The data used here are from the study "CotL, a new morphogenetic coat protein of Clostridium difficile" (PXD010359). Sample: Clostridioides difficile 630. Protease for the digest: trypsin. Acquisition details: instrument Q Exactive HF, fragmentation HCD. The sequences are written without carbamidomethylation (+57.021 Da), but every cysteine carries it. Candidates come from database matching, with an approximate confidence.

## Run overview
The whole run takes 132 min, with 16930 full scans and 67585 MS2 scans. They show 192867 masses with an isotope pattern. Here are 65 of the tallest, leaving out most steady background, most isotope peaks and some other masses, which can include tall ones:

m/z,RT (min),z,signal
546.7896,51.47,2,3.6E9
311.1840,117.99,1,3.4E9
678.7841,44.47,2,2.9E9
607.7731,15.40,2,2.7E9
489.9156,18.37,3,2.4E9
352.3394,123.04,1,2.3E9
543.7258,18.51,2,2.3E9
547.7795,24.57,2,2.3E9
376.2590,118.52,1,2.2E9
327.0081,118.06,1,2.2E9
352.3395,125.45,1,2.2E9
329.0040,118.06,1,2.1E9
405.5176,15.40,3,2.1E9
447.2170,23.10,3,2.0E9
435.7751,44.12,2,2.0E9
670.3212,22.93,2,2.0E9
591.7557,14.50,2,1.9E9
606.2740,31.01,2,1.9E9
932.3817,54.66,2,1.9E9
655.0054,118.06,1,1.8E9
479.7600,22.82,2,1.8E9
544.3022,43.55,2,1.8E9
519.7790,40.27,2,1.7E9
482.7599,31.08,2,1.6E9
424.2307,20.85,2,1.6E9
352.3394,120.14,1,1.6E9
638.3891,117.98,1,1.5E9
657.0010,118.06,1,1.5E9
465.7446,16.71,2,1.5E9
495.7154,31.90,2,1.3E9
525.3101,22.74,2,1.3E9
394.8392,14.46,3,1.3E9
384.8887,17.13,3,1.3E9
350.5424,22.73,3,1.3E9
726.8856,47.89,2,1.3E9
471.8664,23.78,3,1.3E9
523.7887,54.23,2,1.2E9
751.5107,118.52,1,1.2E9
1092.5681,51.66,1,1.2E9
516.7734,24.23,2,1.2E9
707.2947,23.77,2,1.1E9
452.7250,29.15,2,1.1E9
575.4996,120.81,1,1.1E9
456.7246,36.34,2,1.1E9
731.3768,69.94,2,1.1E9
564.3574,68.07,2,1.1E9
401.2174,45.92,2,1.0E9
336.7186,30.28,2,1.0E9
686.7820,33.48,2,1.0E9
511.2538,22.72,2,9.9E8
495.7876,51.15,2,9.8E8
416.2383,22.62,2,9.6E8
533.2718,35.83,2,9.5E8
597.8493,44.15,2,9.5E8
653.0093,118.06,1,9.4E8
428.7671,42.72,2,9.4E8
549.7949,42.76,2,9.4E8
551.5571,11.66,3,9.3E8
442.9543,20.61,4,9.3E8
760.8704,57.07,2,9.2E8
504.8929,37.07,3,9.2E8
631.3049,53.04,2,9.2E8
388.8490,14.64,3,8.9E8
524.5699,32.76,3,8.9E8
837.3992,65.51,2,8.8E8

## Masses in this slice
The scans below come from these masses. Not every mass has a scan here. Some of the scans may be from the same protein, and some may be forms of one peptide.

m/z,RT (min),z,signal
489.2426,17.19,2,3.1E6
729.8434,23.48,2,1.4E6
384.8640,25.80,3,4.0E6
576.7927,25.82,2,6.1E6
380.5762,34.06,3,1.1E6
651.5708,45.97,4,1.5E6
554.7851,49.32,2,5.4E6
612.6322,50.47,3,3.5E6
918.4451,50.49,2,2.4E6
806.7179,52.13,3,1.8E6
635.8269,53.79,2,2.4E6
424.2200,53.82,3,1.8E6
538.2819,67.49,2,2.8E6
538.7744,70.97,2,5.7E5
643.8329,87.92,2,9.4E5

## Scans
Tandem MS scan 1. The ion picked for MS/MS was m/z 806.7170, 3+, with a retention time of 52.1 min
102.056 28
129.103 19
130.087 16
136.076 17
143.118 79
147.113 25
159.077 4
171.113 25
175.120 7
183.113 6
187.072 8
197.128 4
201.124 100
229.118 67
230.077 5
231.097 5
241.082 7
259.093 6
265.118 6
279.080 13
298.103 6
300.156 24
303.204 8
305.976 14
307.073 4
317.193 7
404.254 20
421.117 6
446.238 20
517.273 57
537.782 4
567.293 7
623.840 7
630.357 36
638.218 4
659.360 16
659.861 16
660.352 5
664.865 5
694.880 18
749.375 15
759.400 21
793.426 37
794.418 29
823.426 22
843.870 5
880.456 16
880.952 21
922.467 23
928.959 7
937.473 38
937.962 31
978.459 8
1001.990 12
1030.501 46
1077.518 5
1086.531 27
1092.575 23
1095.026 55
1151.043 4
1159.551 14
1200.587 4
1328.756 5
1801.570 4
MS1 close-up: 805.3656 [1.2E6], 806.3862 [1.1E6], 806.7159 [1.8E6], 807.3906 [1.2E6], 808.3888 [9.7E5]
Candidate sequences: {"VEEGENNQEAALREVSEETGVK as its M+1 isotope": "99%"}
Protein: Hydrolase, NUDIX family (CD630_33980, Q180P7)
Annotation:
* 102.056 = immonium E
* 129.103 = y1-H2O
* 130.087 = y1-NH3
* 147.113 = y1
* 159.077 = TG internal
* 187.072 = EG internal
* 201.124 = a2
* 229.118 = b2
* 231.097 = ET internal
* 241.082 = EE-H2O internal
* 259.093 = EE internal
* 303.204 = y3
* 404.254 = y4
* 567.293 = y10++
* 623.840 = y11++
* 659.360 = y12++
* 659.861 = y12++ isotope
* 694.880 = y13++
* 749.375 = y7
* 759.400 = y14++
* 823.426 = y15++
* 880.456 = y16++
* 880.952 = y16++ isotope
* 928.959 = y17-NH3++
* 937.473 = y17++
* 1001.990 = y18++
* 1030.501 = y19++
* 1086.531 = y20-NH3++
* 1095.026 = y20++
* 1151.043 = y21-NH3++
* 1159.551 = y21++

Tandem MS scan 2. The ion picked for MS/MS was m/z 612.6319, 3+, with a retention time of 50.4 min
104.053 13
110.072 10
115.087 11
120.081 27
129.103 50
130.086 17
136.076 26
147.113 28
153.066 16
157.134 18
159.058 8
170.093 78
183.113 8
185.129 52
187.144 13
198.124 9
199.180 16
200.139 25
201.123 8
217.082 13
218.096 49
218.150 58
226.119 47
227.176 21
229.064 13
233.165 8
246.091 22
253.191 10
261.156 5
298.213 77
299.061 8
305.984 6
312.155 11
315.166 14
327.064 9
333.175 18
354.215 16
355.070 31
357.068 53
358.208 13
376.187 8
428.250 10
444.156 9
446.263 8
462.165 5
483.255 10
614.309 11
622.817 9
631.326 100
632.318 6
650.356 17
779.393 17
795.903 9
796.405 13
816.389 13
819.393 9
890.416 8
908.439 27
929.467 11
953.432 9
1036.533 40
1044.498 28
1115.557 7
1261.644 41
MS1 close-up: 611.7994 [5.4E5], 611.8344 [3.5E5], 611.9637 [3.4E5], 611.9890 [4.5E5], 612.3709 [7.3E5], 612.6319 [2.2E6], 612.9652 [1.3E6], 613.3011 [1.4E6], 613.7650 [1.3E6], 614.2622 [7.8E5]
Candidate sequences: {"NMDTIPQKEEGFIDAK": "99%"}
Protein: Hydrolase, NUDIX family (CD630_33980, Q180P7)
Annotation:
* 104.053 = immonium M
* 120.081 = immonium F
* 129.103 = y1-H2O
* 130.086 = y1-NH3
* 147.113 = y1
* 198.124 = PQ-CO internal
* 200.139 = y2-H2O
* 201.123 = y2-NH3
* 217.082 = DT internal
* 218.096 = a2
* 218.150 = y2
* 226.119 = PQ internal
* 229.064 = b2-NH3
* 246.091 = b2
* 315.166 = y3-H2O
* 333.175 = y3
* 354.215 = PQK internal
* 376.187 = FID internal
* 428.250 = y4-H2O
* 444.156 = b4-H2O
* 446.263 = y4
* 462.165 = b4
* 483.255 = PQKE internal
* 622.817 = y11-NH3++
* 631.326 = y11++
* 650.356 = y6
* 779.393 = y7
* 795.903 = y14++
* 796.405 = y14++ isotope
* 908.439 = y8
* 1036.533 = y9
* 1261.644 = y11

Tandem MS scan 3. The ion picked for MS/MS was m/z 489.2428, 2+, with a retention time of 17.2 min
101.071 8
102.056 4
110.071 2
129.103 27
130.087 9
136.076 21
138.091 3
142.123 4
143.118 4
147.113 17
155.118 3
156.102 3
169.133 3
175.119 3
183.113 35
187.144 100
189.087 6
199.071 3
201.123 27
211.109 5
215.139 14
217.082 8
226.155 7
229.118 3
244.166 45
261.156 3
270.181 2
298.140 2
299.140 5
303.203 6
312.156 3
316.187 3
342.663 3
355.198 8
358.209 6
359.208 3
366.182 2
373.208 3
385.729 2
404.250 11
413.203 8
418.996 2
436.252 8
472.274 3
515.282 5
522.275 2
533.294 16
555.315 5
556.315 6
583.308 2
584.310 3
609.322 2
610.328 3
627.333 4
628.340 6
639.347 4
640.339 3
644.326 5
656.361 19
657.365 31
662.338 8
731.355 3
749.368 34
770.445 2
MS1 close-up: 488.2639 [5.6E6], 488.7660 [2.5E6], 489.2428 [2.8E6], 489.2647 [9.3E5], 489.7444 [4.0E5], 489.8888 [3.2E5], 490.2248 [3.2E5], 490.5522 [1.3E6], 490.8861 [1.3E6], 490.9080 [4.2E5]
Candidate sequences: {"EVSEETGVK": "99%"}
Protein: Hydrolase, NUDIX family (CD630_33980, Q180P7)
Annotation:
* 102.056 = a1
* 129.103 = y1-H2O
* 130.087 = y1-NH3
* 147.113 = y1
* 201.123 = a2
* 211.109 = b2-H2O
* 229.118 = b2
* 298.140 = b3-H2O
* 303.203 = y3
* 366.182 = y7-H2O++
* 404.250 = y4
* 515.282 = y5-H2O
* 533.294 = y5
* 644.326 = y6-H2O
* 662.338 = y6
* 731.355 = y7-H2O
* 749.368 = y7

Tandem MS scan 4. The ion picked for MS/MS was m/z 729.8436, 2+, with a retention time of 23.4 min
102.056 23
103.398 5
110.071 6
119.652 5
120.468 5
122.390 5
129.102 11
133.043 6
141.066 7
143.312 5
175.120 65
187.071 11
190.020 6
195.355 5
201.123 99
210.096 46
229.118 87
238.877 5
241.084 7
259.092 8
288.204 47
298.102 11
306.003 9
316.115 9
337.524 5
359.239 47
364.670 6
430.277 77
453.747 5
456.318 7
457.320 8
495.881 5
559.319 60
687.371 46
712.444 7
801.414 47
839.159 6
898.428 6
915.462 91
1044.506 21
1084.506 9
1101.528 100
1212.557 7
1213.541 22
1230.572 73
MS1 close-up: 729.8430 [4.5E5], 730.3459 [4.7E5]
Candidate sequences: {"VEEGENNQEAALR": "99%"}
Protein: Hydrolase, NUDIX family (CD630_33980, Q180P7)
Annotation:
* 102.056 = immonium E
* 175.120 = y1
* 187.071 = EG internal
* 201.123 = a2
* 229.118 = b2
* 241.084 = EE-H2O internal
* 259.092 = EE internal
* 288.204 = y2
* 298.102 = EEG-H2O internal
* 316.115 = EEG internal
* 359.239 = y3
* 430.277 = y4
* 559.319 = y5
* 687.371 = y6
* 801.414 = y7
* 898.428 = y8-NH3
* 915.462 = y8
* 1044.506 = y9
* 1084.506 = y10-NH3
* 1101.528 = y10
* 1212.557 = y11-H2O
* 1213.541 = y11-NH3
* 1230.572 = y11

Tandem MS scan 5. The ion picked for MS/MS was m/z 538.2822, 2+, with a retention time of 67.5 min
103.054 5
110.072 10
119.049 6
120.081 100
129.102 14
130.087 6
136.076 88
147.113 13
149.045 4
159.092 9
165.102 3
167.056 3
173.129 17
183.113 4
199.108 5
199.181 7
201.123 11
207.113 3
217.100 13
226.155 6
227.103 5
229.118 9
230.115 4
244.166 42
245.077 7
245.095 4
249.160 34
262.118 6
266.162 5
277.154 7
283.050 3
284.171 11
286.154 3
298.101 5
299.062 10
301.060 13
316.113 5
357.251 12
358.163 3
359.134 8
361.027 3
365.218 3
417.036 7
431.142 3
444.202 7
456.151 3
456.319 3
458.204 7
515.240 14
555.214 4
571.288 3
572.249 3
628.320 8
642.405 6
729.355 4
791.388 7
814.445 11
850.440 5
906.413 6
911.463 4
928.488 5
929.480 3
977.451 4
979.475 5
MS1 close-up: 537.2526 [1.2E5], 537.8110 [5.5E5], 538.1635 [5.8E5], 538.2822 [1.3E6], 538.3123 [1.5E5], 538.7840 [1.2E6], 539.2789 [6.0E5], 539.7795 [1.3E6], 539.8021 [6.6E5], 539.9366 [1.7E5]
Candidate sequences: {"FNGDWVLPK": "99%"}
Protein: Hydrolase, NUDIX family (CD630_33980, Q180P7)
Annotation:
* 120.081 = immonium F
* 129.102 = y1-H2O
* 130.087 = y1-NH3
* 147.113 = y1
* 159.092 = immonium W
* 226.155 = y2-H2O
* 244.166 = y2
* 245.095 = b2-NH3
* 262.118 = b2
* 357.251 = y3
* 359.134 = GDW internal
* 456.319 = y4
* 458.204 = GDWV internal
* 642.405 = y5
* 814.445 = y7
* 911.463 = y8-NH3
* 928.488 = y8

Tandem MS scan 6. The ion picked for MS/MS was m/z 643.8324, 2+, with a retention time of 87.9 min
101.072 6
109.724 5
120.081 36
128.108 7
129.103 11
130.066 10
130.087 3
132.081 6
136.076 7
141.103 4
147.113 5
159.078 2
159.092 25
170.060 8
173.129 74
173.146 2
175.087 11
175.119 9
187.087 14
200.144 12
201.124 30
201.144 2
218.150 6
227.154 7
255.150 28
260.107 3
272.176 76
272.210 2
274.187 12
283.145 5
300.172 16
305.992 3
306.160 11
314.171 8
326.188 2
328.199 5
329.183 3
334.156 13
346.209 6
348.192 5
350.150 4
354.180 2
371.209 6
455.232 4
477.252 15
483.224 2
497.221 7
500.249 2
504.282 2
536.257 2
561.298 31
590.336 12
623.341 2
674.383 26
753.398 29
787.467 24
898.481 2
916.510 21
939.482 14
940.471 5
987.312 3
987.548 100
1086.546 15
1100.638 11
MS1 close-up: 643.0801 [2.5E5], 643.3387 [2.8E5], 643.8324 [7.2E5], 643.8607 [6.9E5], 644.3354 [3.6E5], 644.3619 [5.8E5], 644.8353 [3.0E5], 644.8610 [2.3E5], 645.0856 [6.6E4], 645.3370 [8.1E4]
Candidate sequences: {"TVFWYLMQAK": "99%"}
Protein: Hydrolase, NUDIX family (CD630_33980, Q180P7)
Annotation:
* 101.072 = immonium Q
* 120.081 = immonium F
* 129.103 = y1-H2O
* 130.087 = y1-NH3
* 136.076 = immonium Y
* 147.113 = y1
* 159.092 = immonium W
* 173.129 = a2
* 201.124 = b2
* 218.150 = y2
* 328.199 = y3-H2O
* 329.183 = y3-NH3
* 346.209 = y3
* 348.192 = b3
* 477.252 = y4
* 497.221 = FWY internal
* 536.257 = YLMQ internal
* 590.336 = y5
* 753.398 = y6
* 939.482 = y7
* 1086.546 = y8
Likely interfering peptide: WIAELLGTEVR (2+, m/z 643.86): y1 175.119, y2 274.187, b2 300.172, b3 371.209, b4 500.249, y4 504.282, y5 561.298, y6 674.383, y7 787.467, y8 916.510, y9 987.548, y10 1100.638

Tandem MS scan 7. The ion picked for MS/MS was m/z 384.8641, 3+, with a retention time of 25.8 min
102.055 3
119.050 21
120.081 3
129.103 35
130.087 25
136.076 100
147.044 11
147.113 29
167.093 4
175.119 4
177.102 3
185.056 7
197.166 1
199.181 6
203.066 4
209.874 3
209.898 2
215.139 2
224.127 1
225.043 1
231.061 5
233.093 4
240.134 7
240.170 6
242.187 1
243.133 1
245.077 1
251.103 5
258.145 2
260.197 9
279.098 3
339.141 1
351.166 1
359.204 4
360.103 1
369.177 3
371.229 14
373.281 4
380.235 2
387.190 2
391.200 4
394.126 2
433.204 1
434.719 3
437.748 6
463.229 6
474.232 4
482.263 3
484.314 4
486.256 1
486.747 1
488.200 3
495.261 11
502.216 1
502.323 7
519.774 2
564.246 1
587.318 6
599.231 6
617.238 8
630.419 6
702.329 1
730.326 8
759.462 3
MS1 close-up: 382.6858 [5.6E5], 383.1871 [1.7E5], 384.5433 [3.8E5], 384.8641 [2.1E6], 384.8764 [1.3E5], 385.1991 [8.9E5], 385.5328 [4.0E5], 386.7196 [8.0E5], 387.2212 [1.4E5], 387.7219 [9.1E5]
Candidate sequences: {"YDDEKEIIK": "99%"}
Protein: Hydrolase, NUDIX family (CD630_33980, Q180P7)
Annotation:
* 102.055 = immonium E
* 129.103 = y1-H2O
* 130.087 = y1-NH3
* 136.076 = immonium Y
* 147.113 = y1
* 203.066 = DD-CO internal
* 215.139 = EI-CO internal
* 231.061 = DD internal
* 240.134 = EK-H2O internal
* 242.187 = y2-H2O
* 243.133 = EI internal
* 245.077 = DE internal
* 251.103 = a2
* 258.145 = EK internal
* 260.197 = y2
* 279.098 = b2
* 360.103 = DDE internal
* 369.177 = EKE-H2O internal
* 371.229 = y6-H2O++
* 373.281 = y3
* 380.235 = y6++
* 387.190 = EKE internal
* 394.126 = b3
* 437.748 = y7++
* 484.314 = y4-H2O
* 486.256 = y8-H2O++
* 486.747 = y8-NH3++
* 488.200 = DDEK internal
* 495.261 = y8++
* 502.216 = DEKE internal
* 502.323 = y4
* 630.419 = y5
* 759.462 = y6

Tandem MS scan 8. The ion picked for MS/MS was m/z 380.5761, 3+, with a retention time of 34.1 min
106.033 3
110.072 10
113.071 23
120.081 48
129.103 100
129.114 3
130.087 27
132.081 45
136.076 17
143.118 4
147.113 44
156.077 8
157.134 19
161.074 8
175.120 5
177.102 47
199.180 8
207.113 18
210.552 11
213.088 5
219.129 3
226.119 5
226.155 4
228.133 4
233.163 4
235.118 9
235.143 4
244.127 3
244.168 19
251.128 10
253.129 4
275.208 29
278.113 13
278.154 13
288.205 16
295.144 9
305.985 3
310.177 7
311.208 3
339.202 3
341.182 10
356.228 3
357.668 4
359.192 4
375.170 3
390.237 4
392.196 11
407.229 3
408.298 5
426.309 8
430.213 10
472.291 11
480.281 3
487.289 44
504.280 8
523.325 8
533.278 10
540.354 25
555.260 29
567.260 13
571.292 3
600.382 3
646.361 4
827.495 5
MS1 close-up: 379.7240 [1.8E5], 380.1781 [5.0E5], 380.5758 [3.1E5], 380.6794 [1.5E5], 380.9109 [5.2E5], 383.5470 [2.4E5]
Candidate sequences: {"ALKLNIPDKK": "99%"}
Protein: Probable membrane transporter protein (CD630_32360, Q17ZY0)
Annotation:
* 129.103 = y1-H2O
* 130.087 = y1-NH3
* 147.113 = y1
* 157.134 = a2
* 235.143 = y4-H2O++
* 275.208 = y2
* 341.182 = PDK internal
* 356.228 = KLN internal
* 390.237 = y3
* 408.298 = b4-H2O
* 426.309 = b4
* 487.289 = y4
* 523.325 = b5-NH3
* 540.354 = b5
* 827.495 = y7

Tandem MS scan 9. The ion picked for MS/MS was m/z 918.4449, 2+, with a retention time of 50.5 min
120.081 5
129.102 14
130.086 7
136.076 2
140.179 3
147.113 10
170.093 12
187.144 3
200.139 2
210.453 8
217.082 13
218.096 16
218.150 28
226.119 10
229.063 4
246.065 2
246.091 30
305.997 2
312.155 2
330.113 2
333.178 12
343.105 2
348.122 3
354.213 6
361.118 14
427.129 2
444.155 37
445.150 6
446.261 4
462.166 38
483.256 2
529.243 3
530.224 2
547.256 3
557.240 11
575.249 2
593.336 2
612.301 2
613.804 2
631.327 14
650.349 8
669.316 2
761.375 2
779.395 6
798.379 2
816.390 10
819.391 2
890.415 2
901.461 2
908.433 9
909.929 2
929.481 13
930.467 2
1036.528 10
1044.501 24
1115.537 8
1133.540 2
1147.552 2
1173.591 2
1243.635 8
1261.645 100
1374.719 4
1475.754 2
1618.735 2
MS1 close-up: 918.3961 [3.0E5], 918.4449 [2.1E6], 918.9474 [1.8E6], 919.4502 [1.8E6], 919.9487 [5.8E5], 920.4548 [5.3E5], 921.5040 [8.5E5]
Same neutral mass as scan 2, in a different charge state and at about the same time. The peaks in common include that scan's y3, y4, y6, y7, y8, y9, y11 and y11++.
Candidate sequences: {"NMDTIPQKEEGFIDAK": "99%"}
Protein: Hydrolase, NUDIX family (CD630_33980, Q180P7)
Annotation:
* 120.081 = immonium F
* 129.102 = y1-H2O
* 130.086 = y1-NH3
* 147.113 = y1
* 200.139 = y2-H2O
* 217.082 = DT internal
* 218.096 = a2
* 218.150 = y2
* 226.119 = PQ internal
* 229.063 = b2-NH3
* 246.091 = b2
* 330.113 = MDT-H2O internal
* 333.178 = y3
* 343.105 = b3-H2O
* 348.122 = MDT internal
* 354.213 = PQK internal
* 361.118 = b3
* 444.155 = b4-H2O
* 446.261 = y4
* 462.166 = b4
* 483.256 = PQKE internal
* 529.243 = b9++
* 547.256 = a5
* 557.240 = b5-H2O
* 575.249 = b5
* 593.336 = y5
* 612.301 = PQKEE internal
* 631.327 = y11++
* 650.349 = y6
* 669.316 = PQKEEG internal
* 761.375 = y7-H2O
* 779.395 = y7
* 890.415 = y8-H2O
* 908.433 = y8
* 909.929 = precursor-NH3++
* 1036.528 = y9
* 1147.552 = y10-NH3
* 1243.635 = y11-H2O
* 1261.645 = y11
* 1374.719 = y12
* 1475.754 = y13
* 1618.735 = b14

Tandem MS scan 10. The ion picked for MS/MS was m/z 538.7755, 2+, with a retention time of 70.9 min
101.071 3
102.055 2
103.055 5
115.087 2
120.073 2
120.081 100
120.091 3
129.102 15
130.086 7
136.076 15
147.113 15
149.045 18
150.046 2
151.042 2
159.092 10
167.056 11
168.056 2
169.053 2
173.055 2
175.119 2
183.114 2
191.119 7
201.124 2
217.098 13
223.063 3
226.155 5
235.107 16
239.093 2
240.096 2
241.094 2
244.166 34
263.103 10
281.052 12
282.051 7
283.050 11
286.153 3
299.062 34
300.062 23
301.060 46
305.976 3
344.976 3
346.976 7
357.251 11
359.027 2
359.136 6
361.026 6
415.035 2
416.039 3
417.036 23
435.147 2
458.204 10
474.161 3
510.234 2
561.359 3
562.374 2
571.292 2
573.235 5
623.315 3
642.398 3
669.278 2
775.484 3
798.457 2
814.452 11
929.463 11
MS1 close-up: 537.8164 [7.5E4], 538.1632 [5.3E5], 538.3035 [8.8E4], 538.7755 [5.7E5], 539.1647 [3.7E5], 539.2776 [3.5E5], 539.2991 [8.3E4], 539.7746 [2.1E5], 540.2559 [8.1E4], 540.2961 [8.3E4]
Against scan 5, the neutral mass is about 0.99 Da heavier. Shared peaks include scan 5's y1, y2, y3, y5 and y7. Moved by the same mass: that scan's b2 to 263.103.
Candidate sequences: {"FN(+0.98)GDWVLPK": "99%"}
Protein: Hydrolase, NUDIX family (CD630_33980, Q180P7)
Annotation:
* 120.081 = immonium F
* 129.102 = y1-H2O
* 130.086 = y1-NH3
* 147.113 = y1
* 159.092 = immonium W
* 226.155 = y2-H2O
* 235.107 = a2
* 244.166 = y2
* 263.103 = b2
* 357.251 = y3
* 359.136 = GDW internal
* 435.147 = b4
* 458.204 = GDWV internal
* 474.161 = N(+0.98)GDW internal
* 642.398 = y5
* 814.452 = y7

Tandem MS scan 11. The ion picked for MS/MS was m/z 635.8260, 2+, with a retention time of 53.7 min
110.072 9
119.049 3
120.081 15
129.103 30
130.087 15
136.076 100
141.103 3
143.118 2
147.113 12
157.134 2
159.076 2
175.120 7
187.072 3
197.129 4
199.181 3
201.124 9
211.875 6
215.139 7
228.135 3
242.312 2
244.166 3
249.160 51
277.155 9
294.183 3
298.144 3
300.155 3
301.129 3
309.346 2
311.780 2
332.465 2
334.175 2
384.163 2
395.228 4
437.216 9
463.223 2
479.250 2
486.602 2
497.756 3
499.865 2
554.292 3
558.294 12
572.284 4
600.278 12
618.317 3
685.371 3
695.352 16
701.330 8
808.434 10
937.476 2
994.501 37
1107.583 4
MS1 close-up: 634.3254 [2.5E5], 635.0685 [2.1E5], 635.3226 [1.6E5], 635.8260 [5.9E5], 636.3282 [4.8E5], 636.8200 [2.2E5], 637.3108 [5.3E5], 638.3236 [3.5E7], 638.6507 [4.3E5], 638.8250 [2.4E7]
Candidate sequences: {"YLGEIHYTFK": "99%"}
Protein: Hydrolase, NUDIX family (CD630_33980, Q180P7)
Annotation:
* 110.072 = immonium H
* 120.081 = immonium F
* 129.103 = y1-H2O
* 130.087 = y1-NH3
* 136.076 = immonium Y
* 147.113 = y1
* 159.076 = GE-CO internal
* 187.072 = GE internal
* 249.160 = a2
* 277.155 = b2
* 294.183 = y2
* 300.155 = LGE internal
* 301.129 = HY internal
* 334.175 = b3
* 395.228 = y3
* 437.216 = GEIH internal
* 463.223 = b4
* 497.756 = y8++
* 554.292 = y9++
* 558.294 = y4
* 695.352 = y5
* 808.434 = y6
* 937.476 = y7
* 994.501 = y8
* 1107.583 = y9

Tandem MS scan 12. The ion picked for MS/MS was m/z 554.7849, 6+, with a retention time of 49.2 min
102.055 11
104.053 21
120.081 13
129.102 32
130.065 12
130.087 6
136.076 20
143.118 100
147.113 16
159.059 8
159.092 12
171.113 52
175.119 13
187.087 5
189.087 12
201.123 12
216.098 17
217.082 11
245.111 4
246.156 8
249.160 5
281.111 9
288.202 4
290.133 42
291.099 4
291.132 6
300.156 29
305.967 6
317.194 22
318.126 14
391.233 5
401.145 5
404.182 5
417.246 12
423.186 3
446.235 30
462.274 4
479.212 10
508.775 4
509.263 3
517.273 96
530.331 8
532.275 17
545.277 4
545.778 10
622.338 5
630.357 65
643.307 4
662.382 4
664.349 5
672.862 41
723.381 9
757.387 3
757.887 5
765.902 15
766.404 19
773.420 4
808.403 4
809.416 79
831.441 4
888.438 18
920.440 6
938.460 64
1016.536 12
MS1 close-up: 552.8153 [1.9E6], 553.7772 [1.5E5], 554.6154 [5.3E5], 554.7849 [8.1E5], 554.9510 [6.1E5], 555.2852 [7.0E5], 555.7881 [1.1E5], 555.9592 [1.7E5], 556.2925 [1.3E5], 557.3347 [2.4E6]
Candidate sequences: unassigned

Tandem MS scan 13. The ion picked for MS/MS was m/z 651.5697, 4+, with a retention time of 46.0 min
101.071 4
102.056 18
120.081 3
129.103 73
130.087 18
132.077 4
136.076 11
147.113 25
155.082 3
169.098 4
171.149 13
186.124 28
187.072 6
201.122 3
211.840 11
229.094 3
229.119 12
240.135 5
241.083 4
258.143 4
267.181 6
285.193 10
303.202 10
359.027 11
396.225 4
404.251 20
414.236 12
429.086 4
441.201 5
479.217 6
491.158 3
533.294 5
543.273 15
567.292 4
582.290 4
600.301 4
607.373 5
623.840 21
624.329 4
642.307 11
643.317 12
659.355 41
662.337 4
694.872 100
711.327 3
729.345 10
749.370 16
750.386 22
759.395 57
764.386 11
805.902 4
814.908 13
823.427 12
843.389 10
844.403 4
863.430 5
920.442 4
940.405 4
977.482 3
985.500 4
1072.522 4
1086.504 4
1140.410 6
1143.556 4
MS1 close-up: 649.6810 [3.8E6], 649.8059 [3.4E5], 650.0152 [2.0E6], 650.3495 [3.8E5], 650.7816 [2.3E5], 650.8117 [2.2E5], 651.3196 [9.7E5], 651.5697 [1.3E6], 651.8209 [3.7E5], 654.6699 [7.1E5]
Candidate sequences: {"GKVEEGENNQEAALREVSEETGVK as its M+1 isotope": "99%"}
Protein: Hydrolase, NUDIX family (CD630_33980, Q180P7)
Annotation:
* 101.071 = immonium Q
* 102.056 = immonium E
* 129.103 = y1-H2O
* 130.087 = y1-NH3
* 147.113 = y1
* 169.098 = b2-NH3
* 186.124 = b2
* 187.072 = EG internal
* 201.122 = VE-CO internal
* 229.094 = NN internal
* 229.119 = VE internal
* 258.143 = y5-H2O++
* 267.181 = b3-H2O
* 285.193 = b3
* 303.202 = y3
* 396.225 = b4-H2O
* 404.251 = y4
* 414.236 = b4
* 479.217 = b9++
* 533.294 = y5
* 543.273 = b5
* 567.292 = y10++
* 582.290 = b6-H2O
* 600.301 = b6
* 623.840 = y11++
* 659.355 = y12++
* 662.337 = y6
* 694.872 = y13++
* 711.327 = b7-H2O
* 729.345 = b7
* 749.370 = y7
* 750.386 = y14-H2O++
* 759.395 = y14++
* 814.908 = y15-NH3++
* 823.427 = y15++
* 843.389 = b8
* 940.405 = b9-NH3
* 977.482 = y9
* 1086.504 = y20-NH3++

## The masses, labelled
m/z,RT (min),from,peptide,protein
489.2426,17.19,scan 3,EVSEETGVK,"Hydrolase, NUDIX family (Q180P7)"
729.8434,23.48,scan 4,VEEGENNQEAALR,"Hydrolase, NUDIX family (Q180P7)"
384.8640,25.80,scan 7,YDDEKEIIK,"Hydrolase, NUDIX family (Q180P7)"
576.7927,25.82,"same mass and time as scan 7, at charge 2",YDDEKEIIK,"Hydrolase, NUDIX family (Q180P7)"
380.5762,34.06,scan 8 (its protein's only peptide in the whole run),ALKLNIPDKK,Probable membrane transporter protein (Q17ZY0) (rests on one peptide)
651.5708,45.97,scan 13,GKVEEGENNQEAALREVSEETGVK as its M+1 isotope,"Hydrolase, NUDIX family (Q180P7)"
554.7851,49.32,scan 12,no label,-
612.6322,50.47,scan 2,NMDTIPQKEEGFIDAK,"Hydrolase, NUDIX family (Q180P7)"
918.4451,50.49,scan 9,NMDTIPQKEEGFIDAK,"Hydrolase, NUDIX family (Q180P7)"
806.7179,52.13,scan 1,VEEGENNQEAALREVSEETGVK as its M+1 isotope,"Hydrolase, NUDIX family (Q180P7)"
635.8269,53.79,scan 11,YLGEIHYTFK,"Hydrolase, NUDIX family (Q180P7)"
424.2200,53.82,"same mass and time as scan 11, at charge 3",YLGEIHYTFK,"Hydrolase, NUDIX family (Q180P7)"
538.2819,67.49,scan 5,FNGDWVLPK,"Hydrolase, NUDIX family (Q180P7)"
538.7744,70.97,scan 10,FN(+0.98)GDWVLPK,"Hydrolase, NUDIX family (Q180P7)"
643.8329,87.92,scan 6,TVFWYLMQAK,"Hydrolase, NUDIX family (Q180P7)"

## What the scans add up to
- Scans 1, 2, 3, 4, 5, 6, 7, 9, 10, 11 and 13: 9 peptides of Hydrolase, NUDIX family (CD630_33980, Q180P7). These scans cover residues 23-55, 61-70, 82-107 and 120-128 of its 141 residues.